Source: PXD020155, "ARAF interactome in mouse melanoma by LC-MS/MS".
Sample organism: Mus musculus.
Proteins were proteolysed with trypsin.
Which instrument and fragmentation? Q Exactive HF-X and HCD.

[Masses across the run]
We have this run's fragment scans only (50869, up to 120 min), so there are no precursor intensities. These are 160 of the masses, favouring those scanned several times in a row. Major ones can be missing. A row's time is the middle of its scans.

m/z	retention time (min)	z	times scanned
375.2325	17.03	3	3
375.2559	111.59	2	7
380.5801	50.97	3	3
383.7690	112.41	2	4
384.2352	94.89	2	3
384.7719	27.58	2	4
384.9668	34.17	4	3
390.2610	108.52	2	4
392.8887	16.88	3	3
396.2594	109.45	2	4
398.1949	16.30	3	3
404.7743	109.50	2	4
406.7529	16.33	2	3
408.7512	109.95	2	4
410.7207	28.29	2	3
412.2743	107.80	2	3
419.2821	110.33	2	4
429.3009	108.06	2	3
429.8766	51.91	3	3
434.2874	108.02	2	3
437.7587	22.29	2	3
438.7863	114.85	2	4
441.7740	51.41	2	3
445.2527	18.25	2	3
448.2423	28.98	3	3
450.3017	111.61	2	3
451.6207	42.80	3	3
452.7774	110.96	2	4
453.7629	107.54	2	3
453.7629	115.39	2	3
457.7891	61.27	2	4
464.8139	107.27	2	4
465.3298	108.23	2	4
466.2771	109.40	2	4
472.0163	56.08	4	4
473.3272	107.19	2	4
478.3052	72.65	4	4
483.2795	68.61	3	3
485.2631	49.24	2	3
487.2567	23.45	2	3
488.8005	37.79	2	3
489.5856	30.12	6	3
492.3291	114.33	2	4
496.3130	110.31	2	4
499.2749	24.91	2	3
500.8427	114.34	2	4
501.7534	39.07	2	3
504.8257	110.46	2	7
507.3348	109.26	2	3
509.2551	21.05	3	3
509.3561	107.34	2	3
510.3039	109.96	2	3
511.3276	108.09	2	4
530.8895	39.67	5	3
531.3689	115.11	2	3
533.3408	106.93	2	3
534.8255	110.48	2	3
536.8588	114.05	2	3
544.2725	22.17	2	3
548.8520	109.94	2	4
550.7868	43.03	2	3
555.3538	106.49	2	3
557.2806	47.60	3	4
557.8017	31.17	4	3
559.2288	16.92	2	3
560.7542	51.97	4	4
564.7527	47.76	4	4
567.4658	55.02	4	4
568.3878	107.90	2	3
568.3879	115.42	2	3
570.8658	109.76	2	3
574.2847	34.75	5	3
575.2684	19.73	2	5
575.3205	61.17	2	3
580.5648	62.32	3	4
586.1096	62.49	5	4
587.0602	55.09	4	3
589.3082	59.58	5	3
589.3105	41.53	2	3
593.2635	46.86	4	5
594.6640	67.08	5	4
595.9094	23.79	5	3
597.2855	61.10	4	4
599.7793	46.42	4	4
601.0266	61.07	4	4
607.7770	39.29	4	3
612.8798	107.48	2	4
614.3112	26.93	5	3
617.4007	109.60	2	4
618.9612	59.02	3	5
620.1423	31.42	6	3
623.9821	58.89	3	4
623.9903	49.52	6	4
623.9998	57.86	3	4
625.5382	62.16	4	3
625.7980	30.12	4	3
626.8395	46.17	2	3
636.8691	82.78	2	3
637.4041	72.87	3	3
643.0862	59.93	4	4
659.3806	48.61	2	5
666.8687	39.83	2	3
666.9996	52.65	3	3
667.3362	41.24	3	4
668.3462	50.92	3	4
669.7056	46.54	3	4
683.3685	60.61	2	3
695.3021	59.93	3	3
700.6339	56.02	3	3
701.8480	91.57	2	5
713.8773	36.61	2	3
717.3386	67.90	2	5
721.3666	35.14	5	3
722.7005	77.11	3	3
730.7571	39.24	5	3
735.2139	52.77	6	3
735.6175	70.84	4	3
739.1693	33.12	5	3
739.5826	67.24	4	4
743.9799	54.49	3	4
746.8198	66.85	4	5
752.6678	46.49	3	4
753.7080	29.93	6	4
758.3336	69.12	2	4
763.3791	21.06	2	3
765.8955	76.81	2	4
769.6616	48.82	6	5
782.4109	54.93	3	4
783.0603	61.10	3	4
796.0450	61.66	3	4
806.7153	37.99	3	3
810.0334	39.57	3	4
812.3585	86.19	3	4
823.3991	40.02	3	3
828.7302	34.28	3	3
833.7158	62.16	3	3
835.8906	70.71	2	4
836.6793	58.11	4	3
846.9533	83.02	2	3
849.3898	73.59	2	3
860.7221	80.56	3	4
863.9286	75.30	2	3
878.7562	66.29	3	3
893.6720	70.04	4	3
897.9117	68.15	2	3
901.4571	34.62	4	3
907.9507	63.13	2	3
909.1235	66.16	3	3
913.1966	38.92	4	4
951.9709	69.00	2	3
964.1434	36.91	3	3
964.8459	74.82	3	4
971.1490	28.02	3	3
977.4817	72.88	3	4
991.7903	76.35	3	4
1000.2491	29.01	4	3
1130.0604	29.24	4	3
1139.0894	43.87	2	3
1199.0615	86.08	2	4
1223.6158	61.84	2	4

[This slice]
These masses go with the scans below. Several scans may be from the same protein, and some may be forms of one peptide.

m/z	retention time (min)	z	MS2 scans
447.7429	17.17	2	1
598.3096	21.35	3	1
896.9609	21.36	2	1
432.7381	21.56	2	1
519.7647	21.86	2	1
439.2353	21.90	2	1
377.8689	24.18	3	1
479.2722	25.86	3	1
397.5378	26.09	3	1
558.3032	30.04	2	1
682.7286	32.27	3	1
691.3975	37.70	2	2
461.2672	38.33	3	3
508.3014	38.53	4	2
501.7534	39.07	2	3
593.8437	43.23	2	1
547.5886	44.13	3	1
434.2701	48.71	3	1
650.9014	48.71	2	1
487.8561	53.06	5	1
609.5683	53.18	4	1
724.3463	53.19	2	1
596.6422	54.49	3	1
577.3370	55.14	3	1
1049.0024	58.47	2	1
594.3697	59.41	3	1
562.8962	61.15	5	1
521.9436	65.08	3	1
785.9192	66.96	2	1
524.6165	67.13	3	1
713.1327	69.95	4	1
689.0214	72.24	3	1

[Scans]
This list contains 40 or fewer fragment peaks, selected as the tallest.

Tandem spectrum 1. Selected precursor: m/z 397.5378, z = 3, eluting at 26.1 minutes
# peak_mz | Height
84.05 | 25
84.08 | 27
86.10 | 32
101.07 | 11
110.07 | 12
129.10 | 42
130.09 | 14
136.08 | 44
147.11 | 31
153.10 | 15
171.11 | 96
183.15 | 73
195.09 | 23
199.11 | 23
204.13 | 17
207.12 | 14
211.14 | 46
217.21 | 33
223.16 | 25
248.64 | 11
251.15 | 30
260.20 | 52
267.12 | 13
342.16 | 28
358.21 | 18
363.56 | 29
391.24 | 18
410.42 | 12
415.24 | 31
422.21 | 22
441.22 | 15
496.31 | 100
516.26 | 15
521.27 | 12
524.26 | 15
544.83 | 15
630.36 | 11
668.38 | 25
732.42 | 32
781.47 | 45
Interpretation: GHFVTQVAM(ox)GK
Probability correct: 0.99
Runners-up: nothing close
From: E3 ubiquitin-protein ligase MYCBP2 (Mycbp2, Q7TPH6)
What each peak is: 147.11 y1 | 204.13 y2 | 422.21 y4 | 521.27 y5 | 195.09 b2 | 342.16 b3 | 441.22 b4 | 129.10 y1-H2O | 130.09 y1-NH3 | 358.21 y4-CH4SO | 524.26 b5-H2O | 84.05 Imm-Q-NH3 | 84.08 Imm-K-NH3 | 101.07 Imm-Q | 110.07 Imm-H

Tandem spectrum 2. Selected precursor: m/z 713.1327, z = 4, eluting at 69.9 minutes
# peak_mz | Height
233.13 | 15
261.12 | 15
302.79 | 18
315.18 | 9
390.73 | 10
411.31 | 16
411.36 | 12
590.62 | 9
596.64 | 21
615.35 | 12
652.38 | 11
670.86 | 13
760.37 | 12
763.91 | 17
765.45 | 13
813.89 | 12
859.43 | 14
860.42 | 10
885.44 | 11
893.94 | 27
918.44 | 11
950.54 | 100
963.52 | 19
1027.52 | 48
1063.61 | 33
Interpretation: GQLGRPILDIPYWNAKPAPM(ox)PNIGSK
Probability correct: 0.90
Runners-up: nothing close
From: E3 ubiquitin-protein ligase MYCBP2 (Mycbp2, Q7TPH6)
What each peak is: 615.35 y6 | 859.43 y8 | 1027.52 y10 | 670.86 y13++ | 763.91 y14++ | 893.94 y16++ | 950.54 b9 | 1063.61 b10 | 963.52 y10-CH4SO | 885.44 y16-NH3++ | 233.13 internal-PY-CO | 261.12 internal-PY

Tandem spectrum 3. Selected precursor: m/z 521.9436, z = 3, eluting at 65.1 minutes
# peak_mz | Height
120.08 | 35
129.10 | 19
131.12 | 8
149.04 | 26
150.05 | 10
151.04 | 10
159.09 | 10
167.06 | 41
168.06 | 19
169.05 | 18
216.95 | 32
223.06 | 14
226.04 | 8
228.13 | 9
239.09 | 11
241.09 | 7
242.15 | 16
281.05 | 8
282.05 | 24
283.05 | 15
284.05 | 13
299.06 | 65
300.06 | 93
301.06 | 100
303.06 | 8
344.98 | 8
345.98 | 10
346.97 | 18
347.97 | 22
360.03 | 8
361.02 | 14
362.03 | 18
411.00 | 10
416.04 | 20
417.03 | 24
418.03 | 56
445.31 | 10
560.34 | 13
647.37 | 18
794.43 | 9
Interpretation: IQVQDWFSN(deam)GIKK
Probability correct: 0.85
Runners-up: nothing close
From: E3 ubiquitin-protein ligase MYCBP2 (Mycbp2, Q7TPH6)
What each peak is: 445.31 y4 | 560.34 y5 | 647.37 y6 | 794.43 y7 | 242.15 b2 | 129.10 y1-H2O | 120.08 Imm-F | 159.09 Imm-W

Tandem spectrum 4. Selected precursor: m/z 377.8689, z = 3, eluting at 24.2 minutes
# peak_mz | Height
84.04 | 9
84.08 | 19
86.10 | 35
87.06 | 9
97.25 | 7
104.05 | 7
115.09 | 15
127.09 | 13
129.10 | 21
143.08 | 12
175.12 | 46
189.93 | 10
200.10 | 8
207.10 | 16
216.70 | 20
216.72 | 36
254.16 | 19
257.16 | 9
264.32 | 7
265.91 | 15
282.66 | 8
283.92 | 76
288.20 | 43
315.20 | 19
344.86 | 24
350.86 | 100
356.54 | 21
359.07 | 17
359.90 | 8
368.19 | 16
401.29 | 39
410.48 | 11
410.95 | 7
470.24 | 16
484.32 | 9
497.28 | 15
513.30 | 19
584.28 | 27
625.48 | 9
Interpretation: RPSENM(ox)LIR
Probability correct: 0.99
Runners-up: nothing close
From: E3 ubiquitin-protein ligase MYCBP2 (Mycbp2, Q7TPH6)
What each peak is: 175.12 y1 | 288.20 y2 | 401.29 y3 | 254.16 b2 | 470.24 b4 | 584.28 b5 | 356.54 parent-CH4SO+++ | 84.04 Imm-E-H2O | 86.10 Imm-L/I | 87.06 Imm-N | 104.05 Imm-M

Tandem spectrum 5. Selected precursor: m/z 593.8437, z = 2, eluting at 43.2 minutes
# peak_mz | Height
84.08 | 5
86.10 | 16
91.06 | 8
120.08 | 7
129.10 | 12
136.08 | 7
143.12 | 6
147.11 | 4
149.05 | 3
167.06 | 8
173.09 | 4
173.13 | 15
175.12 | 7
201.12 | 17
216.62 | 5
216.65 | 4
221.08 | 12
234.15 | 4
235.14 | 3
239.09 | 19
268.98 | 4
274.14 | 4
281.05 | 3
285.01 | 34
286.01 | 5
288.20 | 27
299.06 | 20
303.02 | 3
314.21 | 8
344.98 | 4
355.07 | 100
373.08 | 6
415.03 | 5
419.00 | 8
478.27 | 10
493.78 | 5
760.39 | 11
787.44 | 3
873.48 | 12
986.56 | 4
Interpretation: SLILNKDDIR
Probability correct: 0.99
Runners-up: nothing close
From: E3 ubiquitin-protein ligase MYCBP2 (Mycbp2, Q7TPH6)
What each peak is: 175.12 y1 | 288.20 y2 | 760.39 y6 | 873.48 y7 | 986.56 y8 | 493.78 y8++ | 201.12 b2 | 314.21 b3 | 173.13 a2 | 84.08 Imm-K-NH3 | 86.10 Imm-L/I

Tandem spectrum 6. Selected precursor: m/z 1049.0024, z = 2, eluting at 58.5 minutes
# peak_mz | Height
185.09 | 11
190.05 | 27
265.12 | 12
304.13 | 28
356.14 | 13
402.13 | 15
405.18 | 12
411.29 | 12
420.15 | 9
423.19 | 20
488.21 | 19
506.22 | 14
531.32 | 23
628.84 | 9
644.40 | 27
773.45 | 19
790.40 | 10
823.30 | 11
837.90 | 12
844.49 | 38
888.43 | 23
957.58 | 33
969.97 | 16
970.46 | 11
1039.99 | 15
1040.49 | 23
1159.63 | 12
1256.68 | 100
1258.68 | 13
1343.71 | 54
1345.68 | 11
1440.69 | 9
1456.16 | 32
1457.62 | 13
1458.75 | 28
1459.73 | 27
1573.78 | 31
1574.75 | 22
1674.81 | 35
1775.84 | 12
Interpretation: GTYTTDDSPSDIAEIRLDK
Probability correct: 0.99
Runners-up: nothing close
From: E3 ubiquitin-protein ligase MYCBP2 (Mycbp2, Q7TPH6)
What each peak is: 531.32 y4 | 644.40 y5 | 773.45 y6 | 844.49 y7 | 957.58 y8 | 1159.63 y10 | 1256.68 y11 | 628.84 y11++ | 1343.71 y12 | 1458.75 y13 | 1573.78 y14 | 1674.81 y15 | 837.90 y15++ | 1775.84 y16 | 888.43 y16++ | 969.97 y17++ | 423.19 b4 | 304.13 b3-H2O | 405.18 b4-H2O | 506.22 b5-H2O | 823.30 b8-H2O | 1039.99 parent-H2O++ | 1040.49 parent-NH3++ | 185.09 internal-SP | 265.12 internal-TY

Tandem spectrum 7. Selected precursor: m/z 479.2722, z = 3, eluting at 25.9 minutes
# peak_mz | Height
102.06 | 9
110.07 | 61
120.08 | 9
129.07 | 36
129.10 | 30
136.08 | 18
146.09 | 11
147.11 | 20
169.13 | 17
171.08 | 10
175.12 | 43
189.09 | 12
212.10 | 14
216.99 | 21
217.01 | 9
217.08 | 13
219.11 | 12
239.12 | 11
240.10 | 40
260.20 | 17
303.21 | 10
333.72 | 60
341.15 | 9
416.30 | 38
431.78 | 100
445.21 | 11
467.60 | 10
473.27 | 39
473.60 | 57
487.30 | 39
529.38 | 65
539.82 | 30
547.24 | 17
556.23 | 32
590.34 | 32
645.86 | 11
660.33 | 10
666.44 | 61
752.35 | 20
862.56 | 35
Interpretation: QQTSEPVHILKR
Probability correct: 0.99
Runners-up: nothing close
From: E3 ubiquitin-protein ligase MYCBP2 (Mycbp2, Q7TPH6)
What each peak is: 175.12 y1 | 303.21 y2 | 416.30 y3 | 529.38 y4 | 666.44 y5 | 333.72 y5++ | 862.56 y7 | 431.78 y7++ | 539.82 y9++ | 590.34 y10++ | 487.30 y8-H2O++ | 645.86 y11-NH3++ | 239.12 b2-H2O | 240.10 b2-NH3 | 341.15 b3-NH3 | 556.23 b5-H2O | 752.35 b7-H2O | 445.21 b8-H2O++ | 473.27 parent-H2O+++ | 171.08 internal-TS-H2O | 189.09 internal-TS | 217.08 internal-SE | 102.06 Imm-E | 110.07 Imm-H | 473.60 parent-H2O+++ isotope

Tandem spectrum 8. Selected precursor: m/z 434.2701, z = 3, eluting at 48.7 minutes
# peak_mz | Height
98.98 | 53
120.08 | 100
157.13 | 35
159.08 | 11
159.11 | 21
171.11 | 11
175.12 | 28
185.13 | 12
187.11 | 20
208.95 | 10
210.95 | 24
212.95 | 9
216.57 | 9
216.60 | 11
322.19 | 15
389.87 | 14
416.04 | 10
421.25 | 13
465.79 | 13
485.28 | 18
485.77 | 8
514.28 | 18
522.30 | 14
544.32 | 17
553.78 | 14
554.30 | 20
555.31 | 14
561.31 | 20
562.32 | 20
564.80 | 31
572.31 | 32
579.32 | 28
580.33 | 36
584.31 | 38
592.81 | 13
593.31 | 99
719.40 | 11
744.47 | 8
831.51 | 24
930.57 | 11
Interpretation: ALSVVSTVVRAAK
Probability correct: 0.90
Runners-up: nothing close
From: E3 ubiquitin-protein ligase MYCBP2 (Mycbp2, Q7TPH6)
What each peak is: 744.47 y7 | 831.51 y8 | 930.57 y9 | 465.79 y9++ | 185.13 b2 | 157.13 a2
Probably mixed in: RIGTGSFGTVFR (3+), giving 175.12 y1 | 322.19 y2 | 421.25 y3 | 485.28 b5 | 522.30 y4 | 572.31 b6 | 579.32 y5

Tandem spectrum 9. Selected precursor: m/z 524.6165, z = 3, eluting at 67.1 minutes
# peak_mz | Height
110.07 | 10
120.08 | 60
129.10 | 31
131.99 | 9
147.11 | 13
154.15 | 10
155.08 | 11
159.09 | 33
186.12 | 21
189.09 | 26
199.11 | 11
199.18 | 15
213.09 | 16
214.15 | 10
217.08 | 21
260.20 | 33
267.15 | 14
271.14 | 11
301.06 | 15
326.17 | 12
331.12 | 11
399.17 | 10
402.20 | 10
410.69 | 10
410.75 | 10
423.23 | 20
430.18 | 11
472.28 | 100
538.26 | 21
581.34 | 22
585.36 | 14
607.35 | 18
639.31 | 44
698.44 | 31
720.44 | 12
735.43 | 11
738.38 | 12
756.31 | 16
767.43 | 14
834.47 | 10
Interpretation: SENVENTVIIPDIK at M+1
Probability correct: 0.99
Runners-up: nothing close
From: E3 ubiquitin-protein ligase MYCBP2 (Mycbp2, Q7TPH6)
What each peak is: 147.11 y1 | 260.20 y2 | 472.28 y4 | 585.36 y5 | 698.44 y6 | 217.08 b2 | 331.12 b3 | 129.10 y1-H2O | 756.31 b7-H2O | 189.09 a2 | 326.17 internal-IPD

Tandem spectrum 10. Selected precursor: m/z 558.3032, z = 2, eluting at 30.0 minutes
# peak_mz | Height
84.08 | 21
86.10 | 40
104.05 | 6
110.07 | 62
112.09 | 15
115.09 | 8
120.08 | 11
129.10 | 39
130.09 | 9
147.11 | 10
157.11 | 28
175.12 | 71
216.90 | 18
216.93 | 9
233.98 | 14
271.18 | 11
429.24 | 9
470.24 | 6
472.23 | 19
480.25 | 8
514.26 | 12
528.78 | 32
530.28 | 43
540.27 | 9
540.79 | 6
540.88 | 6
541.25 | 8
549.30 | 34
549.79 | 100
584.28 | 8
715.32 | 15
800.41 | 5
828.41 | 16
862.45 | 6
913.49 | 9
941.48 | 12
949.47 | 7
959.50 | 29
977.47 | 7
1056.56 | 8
Compared with scan 4, the neutral mass is about 15.99 Da lighter. The peaks in common include that scan's b4, b5 and y1.
Interpretation: RPSENMLIR
Probability correct: 0.99
Runners-up: nothing close
From: E3 ubiquitin-protein ligase MYCBP2 (Mycbp2, Q7TPH6)
What each peak is: 175.12 y1 | 862.45 y7 | 959.50 y8 | 480.25 y8++ | 470.24 b4 | 584.28 b5 | 715.32 b6 | 828.41 b7 | 941.48 b8 | 157.11 y1-H2O | 271.18 y2-NH3 | 800.41 a7 | 913.49 a8 | 549.30 parent-H2O++ | 549.79 parent-NH3++ | 86.10 Imm-L/I | 104.05 Imm-M | 112.09 Imm-R-NH3

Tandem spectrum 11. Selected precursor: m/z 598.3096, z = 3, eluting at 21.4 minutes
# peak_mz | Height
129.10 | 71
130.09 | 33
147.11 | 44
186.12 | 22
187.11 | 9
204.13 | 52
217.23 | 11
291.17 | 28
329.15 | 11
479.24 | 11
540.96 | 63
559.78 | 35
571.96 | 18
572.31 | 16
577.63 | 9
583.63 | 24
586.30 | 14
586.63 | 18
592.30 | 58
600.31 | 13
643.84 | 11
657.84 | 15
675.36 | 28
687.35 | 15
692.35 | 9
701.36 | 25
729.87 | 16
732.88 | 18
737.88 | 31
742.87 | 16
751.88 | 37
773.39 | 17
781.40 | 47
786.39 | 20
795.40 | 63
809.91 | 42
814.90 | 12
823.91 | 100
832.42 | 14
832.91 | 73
Interpretation: GDRGTISTSSRPVSTSGK
Probability correct: 0.99
Runners-up: nothing close
From: a variant or close relative of E3 ubiquitin-protein ligase MYCBP2 (Mycbp2, Q7TPH6)
What each peak is: 147.11 y1 | 204.13 y2 | 291.17 y3 | 479.24 y5 | 675.36 y7 | 732.88 y15++ | 540.96 y16+++ | 329.15 b3 | 600.31 b6 | 559.78 b11++ | 657.84 b13++ | 701.36 b14++ | 751.88 b15++ | 795.40 b16++ | 823.91 b17++ | 129.10 y1-H2O | 130.09 y1-NH3 | 186.12 y2-H2O | 187.11 y2-NH3 | 692.35 b14-H2O++ | 742.87 b15-H2O++ | 786.39 b16-H2O++ | 814.90 b17-H2O++ | 592.30 parent-H2O+++

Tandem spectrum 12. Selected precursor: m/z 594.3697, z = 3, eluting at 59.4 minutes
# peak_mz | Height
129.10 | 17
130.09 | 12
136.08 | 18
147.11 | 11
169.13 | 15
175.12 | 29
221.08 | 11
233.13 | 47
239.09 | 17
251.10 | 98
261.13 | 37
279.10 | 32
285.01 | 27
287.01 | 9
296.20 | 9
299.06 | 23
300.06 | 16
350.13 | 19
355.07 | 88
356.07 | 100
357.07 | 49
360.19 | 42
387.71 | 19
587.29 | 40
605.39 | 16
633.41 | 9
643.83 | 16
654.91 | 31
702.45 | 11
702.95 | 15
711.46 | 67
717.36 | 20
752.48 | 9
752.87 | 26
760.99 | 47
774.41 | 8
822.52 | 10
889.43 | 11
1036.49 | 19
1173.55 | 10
Interpretation: M(ox)LVIVVLPVRNSLRR
Probability correct: 0.90
Runners-up: nothing close
From: E3 ubiquitin-protein ligase MYCBP2 (Mycbp2, Q7TPH6)
What each peak is: 175.12 y1 | 605.39 y10++ | 654.91 y11++ | 711.46 y12++ | 760.99 y13++ | 261.13 b2 | 360.19 b3 | 702.45 y12-H2O++ | 752.48 y13-NH3++ | 296.20 b3-CH4SO | 233.13 a2 | 702.95 y12-H2O++ isotope

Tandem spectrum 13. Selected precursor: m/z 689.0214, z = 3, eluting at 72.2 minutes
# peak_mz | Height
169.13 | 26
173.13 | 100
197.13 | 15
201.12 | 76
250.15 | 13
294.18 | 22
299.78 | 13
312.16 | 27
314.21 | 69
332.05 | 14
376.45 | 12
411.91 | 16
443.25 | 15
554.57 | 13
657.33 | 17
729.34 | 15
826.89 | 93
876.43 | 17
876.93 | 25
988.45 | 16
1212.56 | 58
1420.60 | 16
Interpretation: SLLVPVDEPKTNTDDFFK
Probability correct: 0.60
Runners-up: nothing close
From: a variant or close relative of E3 ubiquitin-protein ligase MYCBP2 (Mycbp2, Q7TPH6), if the peptide is right
What each peak is: 294.18 y2 | 826.89 y14++ | 876.43 y15++ | 201.12 b2 | 314.21 b3 | 173.13 a2 | 169.13 internal-VP-CO | 197.13 internal-VP | 312.16 internal-PVD | 876.93 y15++ isotope

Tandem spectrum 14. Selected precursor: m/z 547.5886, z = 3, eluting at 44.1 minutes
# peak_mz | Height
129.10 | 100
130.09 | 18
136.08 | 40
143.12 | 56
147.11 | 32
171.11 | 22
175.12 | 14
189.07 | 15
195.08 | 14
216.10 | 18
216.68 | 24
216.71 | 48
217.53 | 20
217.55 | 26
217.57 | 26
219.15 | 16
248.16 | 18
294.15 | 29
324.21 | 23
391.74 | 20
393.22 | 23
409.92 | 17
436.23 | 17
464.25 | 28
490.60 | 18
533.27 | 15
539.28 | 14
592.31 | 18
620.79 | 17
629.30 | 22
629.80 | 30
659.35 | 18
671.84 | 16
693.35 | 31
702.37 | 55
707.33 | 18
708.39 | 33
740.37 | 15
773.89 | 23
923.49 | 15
Interpretation: MGIASTEEETQAVM(ox)K
Probability correct: 0.99
Runners-up: nothing close
From: E3 ubiquitin-protein ligase MYCBP2 (Mycbp2, Q7TPH6)
What each peak is: 147.11 y1 | 294.15 y2 | 393.22 y3 | 464.25 y4 | 592.31 y5 | 693.35 y6 | 189.07 b2 | 129.10 y1-H2O | 130.09 y1-NH3

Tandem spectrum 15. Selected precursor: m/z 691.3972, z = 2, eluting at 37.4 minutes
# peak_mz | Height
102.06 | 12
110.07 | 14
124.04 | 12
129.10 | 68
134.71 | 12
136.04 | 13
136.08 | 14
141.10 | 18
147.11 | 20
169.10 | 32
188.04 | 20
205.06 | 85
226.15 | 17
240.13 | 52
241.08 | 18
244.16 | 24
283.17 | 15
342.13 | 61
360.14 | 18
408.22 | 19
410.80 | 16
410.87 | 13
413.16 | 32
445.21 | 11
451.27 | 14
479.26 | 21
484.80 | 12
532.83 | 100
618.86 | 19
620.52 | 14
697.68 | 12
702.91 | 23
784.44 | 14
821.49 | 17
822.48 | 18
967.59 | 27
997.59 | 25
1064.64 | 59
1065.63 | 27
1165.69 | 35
Interpretation: GM(ox)IPPGTQLVKPK
Probability correct: 0.90
Runners-up: nothing close
From: E3 ubiquitin-protein ligase MYCBP2 (Mycbp2, Q7TPH6)
What each peak is: 147.11 y1 | 244.16 y2 | 967.59 y9 | 1064.64 y10 | 532.83 y10++ | 205.06 b2 | 129.10 y1-H2O | 226.15 y2-H2O

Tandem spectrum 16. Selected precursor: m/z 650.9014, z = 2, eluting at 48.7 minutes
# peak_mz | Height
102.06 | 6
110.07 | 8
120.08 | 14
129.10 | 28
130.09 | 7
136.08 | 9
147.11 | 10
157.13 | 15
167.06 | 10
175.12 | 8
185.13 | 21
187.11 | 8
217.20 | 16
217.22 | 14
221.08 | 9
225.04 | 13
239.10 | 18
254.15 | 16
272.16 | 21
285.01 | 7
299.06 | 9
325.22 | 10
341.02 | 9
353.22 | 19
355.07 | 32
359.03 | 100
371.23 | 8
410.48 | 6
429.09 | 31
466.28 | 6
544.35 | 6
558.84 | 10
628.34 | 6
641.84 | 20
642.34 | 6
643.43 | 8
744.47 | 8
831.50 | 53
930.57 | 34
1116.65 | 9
Same neutral mass as scan 8, in a different charge state and at about the same time. Recurring here: scan 8's b2, y7, y8 and y9.
Interpretation: ALSVVSTVVRAAK
Probability correct: 0.99
Runners-up: nothing close
From: E3 ubiquitin-protein ligase MYCBP2 (Mycbp2, Q7TPH6)
What each peak is: 147.11 y1 | 544.35 y5 | 643.43 y6 | 744.47 y7 | 831.50 y8 | 930.57 y9 | 558.84 y11++ | 185.13 b2 | 272.16 b3 | 371.23 b4 | 129.10 y1-H2O | 130.09 y1-NH3 | 254.15 b3-H2O | 353.22 b4-H2O | 157.13 a2

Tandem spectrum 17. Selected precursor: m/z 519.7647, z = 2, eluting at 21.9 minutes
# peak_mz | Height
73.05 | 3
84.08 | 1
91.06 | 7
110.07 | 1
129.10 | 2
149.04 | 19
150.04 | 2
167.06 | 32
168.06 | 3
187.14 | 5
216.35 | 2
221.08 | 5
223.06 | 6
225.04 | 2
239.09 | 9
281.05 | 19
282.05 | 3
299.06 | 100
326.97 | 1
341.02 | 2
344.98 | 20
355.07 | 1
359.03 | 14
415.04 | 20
Interpretation: TIQNSGYGAK
Probability correct: 0.60
Runners-up: nothing close
From: E3 ubiquitin-protein ligase MYCBP2 (Mycbp2, Q7TPH6), if the peptide is right
What each peak is: 129.10 y1-H2O | 187.14 a2 | 84.08 Imm-K-NH3

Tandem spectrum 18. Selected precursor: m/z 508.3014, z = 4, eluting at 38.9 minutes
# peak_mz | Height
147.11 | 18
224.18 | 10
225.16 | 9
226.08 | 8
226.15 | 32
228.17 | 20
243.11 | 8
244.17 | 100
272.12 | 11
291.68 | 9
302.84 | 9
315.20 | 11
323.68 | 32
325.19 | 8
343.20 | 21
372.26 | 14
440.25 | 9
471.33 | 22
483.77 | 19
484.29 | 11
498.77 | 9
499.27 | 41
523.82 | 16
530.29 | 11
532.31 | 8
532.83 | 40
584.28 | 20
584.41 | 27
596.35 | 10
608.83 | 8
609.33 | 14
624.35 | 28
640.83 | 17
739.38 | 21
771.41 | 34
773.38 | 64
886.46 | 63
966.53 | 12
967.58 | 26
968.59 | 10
Relative to scan 15, the neutral mass is about 648.40 Da heavier. Shared peaks include that scan's y1, y2, y9 and y10++.
Interpretation: VKDPPKGMIPPGTQLVKPK
Probability correct: 0.99
Runners-up: nothing close
From: E3 ubiquitin-protein ligase MYCBP2 (Mycbp2, Q7TPH6)
What each peak is: 147.11 y1 | 244.17 y2 | 372.26 y3 | 471.33 y4 | 584.41 y5 | 967.58 y9 | 484.29 y9++ | 532.83 y10++ | 228.17 b2 | 343.20 b3 | 440.25 b4 | 966.53 b9 | 483.77 b9++ | 532.31 b10++ | 609.33 b12++ | 596.35 b17+++ | 226.15 y2-H2O | 523.82 y10-H2O++ | 325.19 b3-H2O | 315.20 a3 | 624.35 internal-PPKGMI

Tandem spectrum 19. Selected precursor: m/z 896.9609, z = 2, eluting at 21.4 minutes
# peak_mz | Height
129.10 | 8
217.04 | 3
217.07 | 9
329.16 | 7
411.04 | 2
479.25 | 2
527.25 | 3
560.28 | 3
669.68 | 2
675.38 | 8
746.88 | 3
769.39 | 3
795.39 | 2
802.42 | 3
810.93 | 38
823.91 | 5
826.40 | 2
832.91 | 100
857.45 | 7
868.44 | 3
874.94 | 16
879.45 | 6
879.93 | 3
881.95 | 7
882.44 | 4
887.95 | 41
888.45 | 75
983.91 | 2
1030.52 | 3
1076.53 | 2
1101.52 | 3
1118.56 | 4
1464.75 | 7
The same neutral mass as scan 11, in a different charge state and at about the same time. Recurring here: scan 11's b3, b16++, b17++, y5 and y7.
Interpretation: GDRGTISTSSRPVSTSGK
Probability correct: 0.90
Runners-up: nothing close
From: a variant or close relative of E3 ubiquitin-protein ligase MYCBP2 (Mycbp2, Q7TPH6)
What each peak is: 479.25 y5 | 675.38 y7 | 1464.75 y15 | 810.93 y16++ | 868.44 y17++ | 329.16 b3 | 1118.56 b11 | 795.39 b16++ | 823.91 b17++ | 129.10 y1-H2O | 802.42 y16-NH3++ | 1101.52 b11-NH3 | 887.95 parent-H2O++ | 888.45 parent-NH3++

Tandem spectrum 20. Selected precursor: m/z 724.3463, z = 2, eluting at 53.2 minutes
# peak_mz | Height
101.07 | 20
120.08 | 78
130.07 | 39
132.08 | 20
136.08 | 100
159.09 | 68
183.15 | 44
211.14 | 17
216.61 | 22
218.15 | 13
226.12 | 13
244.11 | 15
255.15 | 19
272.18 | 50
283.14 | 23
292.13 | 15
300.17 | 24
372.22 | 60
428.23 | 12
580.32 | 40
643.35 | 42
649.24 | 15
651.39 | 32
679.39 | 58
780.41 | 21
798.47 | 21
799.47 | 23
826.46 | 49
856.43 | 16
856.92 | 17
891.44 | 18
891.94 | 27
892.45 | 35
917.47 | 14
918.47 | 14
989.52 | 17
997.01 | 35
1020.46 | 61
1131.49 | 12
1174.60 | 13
Interpretation: WLQPDSYADPQK
Probability correct: 0.90
Runners-up: nothing close
From: E3 ubiquitin-protein ligase MYCBP2 (Mycbp2, Q7TPH6)
What each peak is: 372.22 y3 | 1020.46 y9 | 300.17 b2 | 428.23 b3 | 1131.49 y10-NH3 | 272.18 a2 | 649.24 internal-PDSYAD | 101.07 Imm-Q | 136.08 Imm-Y | 159.09 Imm-W

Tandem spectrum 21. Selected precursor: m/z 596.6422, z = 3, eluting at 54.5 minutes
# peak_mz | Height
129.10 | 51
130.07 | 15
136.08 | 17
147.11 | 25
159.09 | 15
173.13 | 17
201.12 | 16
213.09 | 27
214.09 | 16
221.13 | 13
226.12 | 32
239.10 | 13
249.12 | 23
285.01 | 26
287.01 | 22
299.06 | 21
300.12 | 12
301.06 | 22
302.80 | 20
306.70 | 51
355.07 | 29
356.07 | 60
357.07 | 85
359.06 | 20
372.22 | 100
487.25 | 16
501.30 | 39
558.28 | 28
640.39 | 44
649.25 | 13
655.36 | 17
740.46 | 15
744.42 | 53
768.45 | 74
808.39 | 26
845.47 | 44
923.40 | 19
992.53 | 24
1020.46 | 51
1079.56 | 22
Against scan 20, this peptide measures about 340.23 Da heavier. Shared peaks include that scan's y3 and y9. Shifted by that mass: that scan's b2 to 640.39 (b5 here), b3 to 768.45 (b6 here).
Interpretation: LARWLQPDSYADPQK
Probability correct: 0.99
Runners-up: nothing close
From: E3 ubiquitin-protein ligase MYCBP2 (Mycbp2, Q7TPH6)
What each peak is: 147.11 y1 | 372.22 y3 | 487.25 y4 | 558.28 y5 | 808.39 y7 | 923.40 y8 | 1020.46 y9 | 640.39 b5 | 768.45 b6 | 129.10 y1-H2O | 740.46 a6 | 300.12 internal-PDS | 136.08 Imm-Y | 159.09 Imm-W

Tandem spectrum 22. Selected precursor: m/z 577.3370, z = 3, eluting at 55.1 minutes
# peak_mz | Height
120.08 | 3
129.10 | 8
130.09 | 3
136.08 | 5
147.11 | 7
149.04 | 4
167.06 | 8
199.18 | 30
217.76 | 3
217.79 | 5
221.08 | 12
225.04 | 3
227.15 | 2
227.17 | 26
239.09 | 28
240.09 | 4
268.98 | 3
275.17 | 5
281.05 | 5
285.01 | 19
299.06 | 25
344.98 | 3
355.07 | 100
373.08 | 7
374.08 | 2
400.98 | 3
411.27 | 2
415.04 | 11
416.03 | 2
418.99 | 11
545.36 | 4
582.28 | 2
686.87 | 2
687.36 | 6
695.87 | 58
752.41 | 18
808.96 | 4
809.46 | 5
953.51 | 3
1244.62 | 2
Interpretation: LLIPVRTIQNSGYGAK
Probability correct: 0.90
Runners-up: nothing close
From: E3 ubiquitin-protein ligase MYCBP2 (Mycbp2, Q7TPH6)
What each peak is: 147.11 y1 | 275.17 y3 | 695.87 y13++ | 752.41 y14++ | 808.96 y15++ | 227.17 b2 | 129.10 y1-H2O | 130.09 y1-NH3 | 686.87 y13-H2O++ | 687.36 y13-NH3++ | 199.18 a2 | 136.08 Imm-Y | 809.46 y15++ isotope

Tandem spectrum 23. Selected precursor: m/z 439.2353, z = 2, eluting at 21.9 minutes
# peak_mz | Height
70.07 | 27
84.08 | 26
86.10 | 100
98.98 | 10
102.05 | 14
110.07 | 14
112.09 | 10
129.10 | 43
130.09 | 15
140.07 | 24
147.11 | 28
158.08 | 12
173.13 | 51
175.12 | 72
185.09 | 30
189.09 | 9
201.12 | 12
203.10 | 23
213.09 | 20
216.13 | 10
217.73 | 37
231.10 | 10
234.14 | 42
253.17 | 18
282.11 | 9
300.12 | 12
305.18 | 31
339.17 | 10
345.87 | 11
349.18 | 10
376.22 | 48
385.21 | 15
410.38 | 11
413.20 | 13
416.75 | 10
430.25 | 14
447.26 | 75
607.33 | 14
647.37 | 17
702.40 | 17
Interpretation: ETSLAAASK
Probability correct: 0.99
Runners-up: nothing close
From: E3 ubiquitin-protein ligase MYCBP2 (Mycbp2, Q7TPH6)
What each peak is: 147.11 y1 | 234.14 y2 | 305.18 y3 | 376.22 y4 | 447.26 y5 | 647.37 y7 | 231.10 b2 | 129.10 y1-H2O | 130.09 y1-NH3 | 216.13 y2-H2O | 213.09 b2-H2O | 300.12 b3-H2O | 413.20 b4-H2O | 102.05 a1 | 203.10 a2 | 173.13 internal-SL-CO | 189.09 internal-TS | 201.12 internal-SL | 84.08 Imm-K-NH3 | 86.10 Imm-L/I

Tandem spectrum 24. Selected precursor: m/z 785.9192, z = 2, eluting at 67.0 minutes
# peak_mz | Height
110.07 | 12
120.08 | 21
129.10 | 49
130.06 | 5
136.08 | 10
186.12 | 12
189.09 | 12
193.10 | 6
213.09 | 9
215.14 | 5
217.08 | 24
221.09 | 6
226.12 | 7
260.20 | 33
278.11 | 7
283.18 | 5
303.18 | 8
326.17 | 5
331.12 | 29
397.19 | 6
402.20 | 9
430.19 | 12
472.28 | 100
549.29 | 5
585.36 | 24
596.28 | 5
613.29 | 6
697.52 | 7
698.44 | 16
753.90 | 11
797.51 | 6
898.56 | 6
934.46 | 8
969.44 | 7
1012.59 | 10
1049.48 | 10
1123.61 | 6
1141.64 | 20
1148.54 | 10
Interpretation: SENVENTVIIPDIK
Probability correct: 0.99
Runners-up: nothing close
From: E3 ubiquitin-protein ligase MYCBP2 (Mycbp2, Q7TPH6)
What each peak is: 260.20 y2 | 472.28 y4 | 585.36 y5 | 698.44 y6 | 797.51 y7 | 898.56 y8 | 1141.64 y10 | 217.08 b2 | 331.12 b3 | 430.19 b4 | 129.10 y1-H2O | 969.44 b9-NH3 | 189.09 a2 | 402.20 a4 | 213.09 internal-PD

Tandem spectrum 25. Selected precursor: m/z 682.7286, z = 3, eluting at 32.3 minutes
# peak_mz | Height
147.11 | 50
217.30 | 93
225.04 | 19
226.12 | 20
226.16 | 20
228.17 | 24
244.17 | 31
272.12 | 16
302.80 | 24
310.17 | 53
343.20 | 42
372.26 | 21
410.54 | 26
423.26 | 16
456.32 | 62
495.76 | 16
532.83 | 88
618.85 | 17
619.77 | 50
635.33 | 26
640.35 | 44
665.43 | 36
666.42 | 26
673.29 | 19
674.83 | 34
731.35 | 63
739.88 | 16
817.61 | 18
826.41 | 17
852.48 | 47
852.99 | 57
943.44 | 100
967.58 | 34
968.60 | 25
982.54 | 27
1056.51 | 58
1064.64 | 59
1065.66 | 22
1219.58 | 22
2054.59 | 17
Relative to scan 18, the neutral mass is about 15.99 Da heavier. The peaks in common include scan 18's b2, b3, y1, y2, y3, y9 and y10++. Moved by the same mass: scan 18's b9 to 982.54.
Interpretation: VKDPPKGM(ox)IPPGTQLVKPK
Probability correct: 0.90
Runners-up: nothing close
From: E3 ubiquitin-protein ligase MYCBP2 (Mycbp2, Q7TPH6)
What each peak is: 147.11 y1 | 244.17 y2 | 372.26 y3 | 967.58 y9 | 1064.64 y10 | 532.83 y10++ | 228.17 b2 | 343.20 b3 | 982.54 b9 | 226.16 y2-H2O | 640.35 internal-PPKGM(ox)I

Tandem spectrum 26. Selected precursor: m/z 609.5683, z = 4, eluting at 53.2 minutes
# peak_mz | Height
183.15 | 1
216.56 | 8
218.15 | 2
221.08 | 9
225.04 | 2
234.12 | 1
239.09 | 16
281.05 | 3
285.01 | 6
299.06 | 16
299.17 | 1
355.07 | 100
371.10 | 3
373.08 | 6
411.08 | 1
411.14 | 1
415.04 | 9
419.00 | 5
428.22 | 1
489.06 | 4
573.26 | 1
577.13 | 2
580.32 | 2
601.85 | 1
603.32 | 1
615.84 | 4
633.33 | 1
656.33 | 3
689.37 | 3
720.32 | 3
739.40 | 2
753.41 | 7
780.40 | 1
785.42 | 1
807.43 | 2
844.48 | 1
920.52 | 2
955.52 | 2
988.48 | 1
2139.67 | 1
Interpretation: HRLEDGRGPLVFAGPIFM(ox)NHR
Probability correct: 0.90
Runners-up: nothing close
From: E3 ubiquitin-protein ligase MYCBP2 (Mycbp2, Q7TPH6)
What each peak is: 573.26 y4 | 720.32 y5 | 615.84 b11++ | 689.37 b12++ | 753.41 b14++ | 656.33 y5-CH4SO

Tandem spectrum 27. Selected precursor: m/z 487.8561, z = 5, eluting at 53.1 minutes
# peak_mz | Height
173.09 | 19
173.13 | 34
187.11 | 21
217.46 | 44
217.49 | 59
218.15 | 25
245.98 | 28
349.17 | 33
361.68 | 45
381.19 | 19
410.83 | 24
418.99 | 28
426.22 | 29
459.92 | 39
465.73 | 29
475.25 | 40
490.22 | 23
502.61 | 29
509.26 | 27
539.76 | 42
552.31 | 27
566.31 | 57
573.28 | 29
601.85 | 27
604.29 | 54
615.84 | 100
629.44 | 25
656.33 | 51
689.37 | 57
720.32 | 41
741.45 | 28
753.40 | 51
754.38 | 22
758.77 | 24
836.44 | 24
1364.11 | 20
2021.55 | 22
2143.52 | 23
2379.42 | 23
Same neutral mass as scan 26, in a different charge state and at about the same time. Shared peaks include that scan's b11++, b12++, b14++ and y5.
Interpretation: HRLEDGRGPLVFAGPIFM(ox)NHR
Probability correct: 0.90
Runners-up: nothing close
From: E3 ubiquitin-protein ligase MYCBP2 (Mycbp2, Q7TPH6)
What each peak is: 426.22 y3 | 720.32 y5 | 465.73 y7++ | 566.31 b10++ | 615.84 b11++ | 689.37 b12++ | 459.92 b12+++ | 753.40 b14++ | 502.61 b14+++ | 754.38 b20+++ | 509.26 y4-CH4SO | 656.33 y5-CH4SO

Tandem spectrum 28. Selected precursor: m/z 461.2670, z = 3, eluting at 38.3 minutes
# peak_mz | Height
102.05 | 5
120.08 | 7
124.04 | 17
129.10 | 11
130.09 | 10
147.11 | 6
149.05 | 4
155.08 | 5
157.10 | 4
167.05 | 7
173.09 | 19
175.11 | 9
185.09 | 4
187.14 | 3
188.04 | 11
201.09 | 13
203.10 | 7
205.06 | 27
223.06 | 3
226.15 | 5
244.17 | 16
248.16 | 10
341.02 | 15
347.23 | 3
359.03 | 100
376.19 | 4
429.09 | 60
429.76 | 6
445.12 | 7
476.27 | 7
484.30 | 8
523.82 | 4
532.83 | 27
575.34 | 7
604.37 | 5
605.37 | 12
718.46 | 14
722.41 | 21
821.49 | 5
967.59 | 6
The same neutral mass as scan 15, at another charge. The peaks in common include that scan's b2, y1, y2, y9 and y10++.
Interpretation: GM(ox)IPPGTQLVKPK
Probability correct: 0.90
Runners-up: nothing close
From: E3 ubiquitin-protein ligase MYCBP2 (Mycbp2, Q7TPH6)
What each peak is: 147.11 y1 | 244.17 y2 | 967.59 y9 | 484.30 y9++ | 532.83 y10++ | 205.06 b2 | 129.10 y1-H2O | 130.09 y1-NH3 | 226.15 y2-H2O | 523.82 y10-H2O++

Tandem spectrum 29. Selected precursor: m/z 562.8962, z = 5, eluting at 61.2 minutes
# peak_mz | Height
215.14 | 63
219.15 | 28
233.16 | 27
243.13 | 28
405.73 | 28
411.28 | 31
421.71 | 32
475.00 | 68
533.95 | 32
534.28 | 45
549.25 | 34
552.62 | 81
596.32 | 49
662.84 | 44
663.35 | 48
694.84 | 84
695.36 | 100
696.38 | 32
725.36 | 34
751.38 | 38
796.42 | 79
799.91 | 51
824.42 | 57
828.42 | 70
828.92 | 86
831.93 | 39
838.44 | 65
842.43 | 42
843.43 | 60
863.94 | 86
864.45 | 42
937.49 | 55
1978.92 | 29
Interpretation: LEDGRGPLVFAGPIFM(ox)NHREQALAR
Probability correct: 0.90
Runners-up: nothing close
From: E3 ubiquitin-protein ligase MYCBP2 (Mycbp2, Q7TPH6)
What each peak is: 694.84 y11++ | 751.38 y12++ | 799.91 y13++ | 828.42 y14++ | 552.62 y14+++ | 863.94 y15++ | 937.49 y16++ | 243.13 b2 | 725.36 b7 | 838.44 b8 | 796.42 y14-CH4SO++ | 534.28 b10-NH3++ | 215.14 a2 | 828.92 y14++ isotope

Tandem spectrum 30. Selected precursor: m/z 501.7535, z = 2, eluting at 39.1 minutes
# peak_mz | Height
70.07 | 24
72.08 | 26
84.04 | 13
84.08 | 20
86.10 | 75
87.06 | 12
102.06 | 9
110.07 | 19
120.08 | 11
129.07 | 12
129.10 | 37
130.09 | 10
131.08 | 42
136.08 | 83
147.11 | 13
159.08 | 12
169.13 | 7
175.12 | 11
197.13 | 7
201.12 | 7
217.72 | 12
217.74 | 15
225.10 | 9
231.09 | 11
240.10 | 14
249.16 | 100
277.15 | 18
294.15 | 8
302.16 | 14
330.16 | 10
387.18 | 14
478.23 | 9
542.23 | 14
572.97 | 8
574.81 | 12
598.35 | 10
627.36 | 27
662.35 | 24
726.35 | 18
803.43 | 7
Interpretation: YIAITM(ox)M(ox)K
Probability correct: 0.99
Runners-up: nothing close
From: E3 ubiquitin-protein ligase MYCBP2 (Mycbp2, Q7TPH6)
What each peak is: 147.11 y1 | 294.15 y2 | 542.23 y4 | 726.35 y6 | 277.15 b2 | 129.10 y1-H2O | 130.09 y1-NH3 | 478.23 y4-CH4SO | 662.35 y6-CH4SO | 249.16 a2 | 84.08 Imm-K-NH3 | 86.10 Imm-L/I | 136.08 Imm-Y

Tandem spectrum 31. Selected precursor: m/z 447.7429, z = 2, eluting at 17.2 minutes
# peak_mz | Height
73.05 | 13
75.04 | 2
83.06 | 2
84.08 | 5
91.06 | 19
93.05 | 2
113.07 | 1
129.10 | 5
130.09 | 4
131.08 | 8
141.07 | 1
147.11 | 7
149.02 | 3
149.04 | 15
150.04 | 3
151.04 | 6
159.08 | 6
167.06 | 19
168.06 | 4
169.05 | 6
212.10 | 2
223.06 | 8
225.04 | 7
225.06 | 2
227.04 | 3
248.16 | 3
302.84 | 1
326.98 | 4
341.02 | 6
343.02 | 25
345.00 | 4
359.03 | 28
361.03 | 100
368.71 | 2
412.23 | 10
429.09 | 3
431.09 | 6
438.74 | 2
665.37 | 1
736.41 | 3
Interpretation: ASANRFTK
Probability correct: 0.90
Runners-up: nothing close
From: E3 ubiquitin-protein ligase MYCBP2 (Mycbp2, Q7TPH6)
What each peak is: 147.11 y1 | 248.16 y2 | 665.37 y5 | 736.41 y6 | 368.71 y6++ | 412.23 y7++ | 159.08 b2 | 129.10 y1-H2O | 130.09 y1-NH3 | 141.07 b2-H2O | 212.10 b3-H2O | 131.08 a2 | 438.74 parent-H2O++ | 84.08 Imm-K-NH3

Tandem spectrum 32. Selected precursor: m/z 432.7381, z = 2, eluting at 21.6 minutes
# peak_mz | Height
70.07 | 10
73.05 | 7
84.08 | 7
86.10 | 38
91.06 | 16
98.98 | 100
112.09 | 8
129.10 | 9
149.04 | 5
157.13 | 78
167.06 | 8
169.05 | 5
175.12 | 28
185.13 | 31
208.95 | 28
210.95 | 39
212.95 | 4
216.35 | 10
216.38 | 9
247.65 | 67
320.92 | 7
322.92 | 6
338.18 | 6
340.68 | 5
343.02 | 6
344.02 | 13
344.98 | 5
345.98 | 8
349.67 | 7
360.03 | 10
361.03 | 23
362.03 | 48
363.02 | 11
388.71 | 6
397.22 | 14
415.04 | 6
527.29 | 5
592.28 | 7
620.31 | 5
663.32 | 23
Interpretation: ALADRYR
Probability correct: 0.95
Runners-up: nothing close
From: E3 ubiquitin-protein ligase MYCBP2 (Mycbp2, Q7TPH6)
What each peak is: 175.12 y1 | 338.18 y2 | 340.68 y5++ | 397.22 y6++ | 185.13 b2 | 527.29 b5 | 592.28 y4-NH3 | 663.32 y5-NH3 | 388.71 y6-NH3++ | 157.13 a2 | 86.10 Imm-L/I | 112.09 Imm-R-NH3

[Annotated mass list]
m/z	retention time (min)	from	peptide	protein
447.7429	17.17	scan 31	ASANRFTK	Mycbp2
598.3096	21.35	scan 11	GDRGTISTSSRPVSTSGK	a variant or close relative of Mycbp2
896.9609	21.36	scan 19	GDRGTISTSSRPVSTSGK	a variant or close relative of Mycbp2
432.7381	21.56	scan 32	ALADRYR	Mycbp2
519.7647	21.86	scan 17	TIQNSGYGAK (uncertain)	Mycbp2, if the peptide is right
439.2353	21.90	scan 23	ETSLAAASK	Mycbp2
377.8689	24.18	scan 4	RPSENM(ox)LIR	Mycbp2
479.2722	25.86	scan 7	QQTSEPVHILKR	Mycbp2
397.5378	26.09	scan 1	GHFVTQVAM(ox)GK	Mycbp2
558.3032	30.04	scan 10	RPSENMLIR	Mycbp2
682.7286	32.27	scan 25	VKDPPKGM(ox)IPPGTQLVKPK	Mycbp2
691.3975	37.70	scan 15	GM(ox)IPPGTQLVKPK	Mycbp2
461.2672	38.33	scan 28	GM(ox)IPPGTQLVKPK	Mycbp2
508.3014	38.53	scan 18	VKDPPKGMIPPGTQLVKPK	Mycbp2
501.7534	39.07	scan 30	YIAITM(ox)M(ox)K	Mycbp2
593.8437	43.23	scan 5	SLILNKDDIR	Mycbp2
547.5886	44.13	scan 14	MGIASTEEETQAVM(ox)K	Mycbp2
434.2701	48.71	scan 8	ALSVVSTVVRAAK	Mycbp2
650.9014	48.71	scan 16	ALSVVSTVVRAAK	Mycbp2
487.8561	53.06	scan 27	HRLEDGRGPLVFAGPIFM(ox)NHR	Mycbp2
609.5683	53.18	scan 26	HRLEDGRGPLVFAGPIFM(ox)NHR	Mycbp2
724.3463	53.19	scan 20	WLQPDSYADPQK	Mycbp2
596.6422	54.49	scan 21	LARWLQPDSYADPQK	Mycbp2
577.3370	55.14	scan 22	LLIPVRTIQNSGYGAK	Mycbp2
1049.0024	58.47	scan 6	GTYTTDDSPSDIAEIRLDK	Mycbp2
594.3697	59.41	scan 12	M(ox)LVIVVLPVRNSLRR	Mycbp2
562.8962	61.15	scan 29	LEDGRGPLVFAGPIFM(ox)NHREQALAR	Mycbp2
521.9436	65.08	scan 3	IQVQDWFSN(deam)GIKK	Mycbp2
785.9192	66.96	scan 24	SENVENTVIIPDIK	Mycbp2
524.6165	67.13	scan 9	SENVENTVIIPDIK at M+1	Mycbp2
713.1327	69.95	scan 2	GQLGRPILDIPYWNAKPAPM(ox)PNIGSK	Mycbp2
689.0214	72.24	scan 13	SLLVPVDEPKTNTDDFFK (uncertain)	a variant or close relative of Mycbp2, if the peptide is right

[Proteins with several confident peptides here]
- Scans 1, 2, 3, 4, 5, 6, 7, 8, 9, 10, 11, 12, 14, 15, 16, 18, 19, 20, 21, 22, 23, 24, 25, 26, 27, 28, 29, 30, 31 and 32: 23 peptides of E3 ubiquitin-protein ligase MYCBP2 (Mycbp2, Q7TPH6) or of its close relatives. Scans 13 and 17 may belong here too.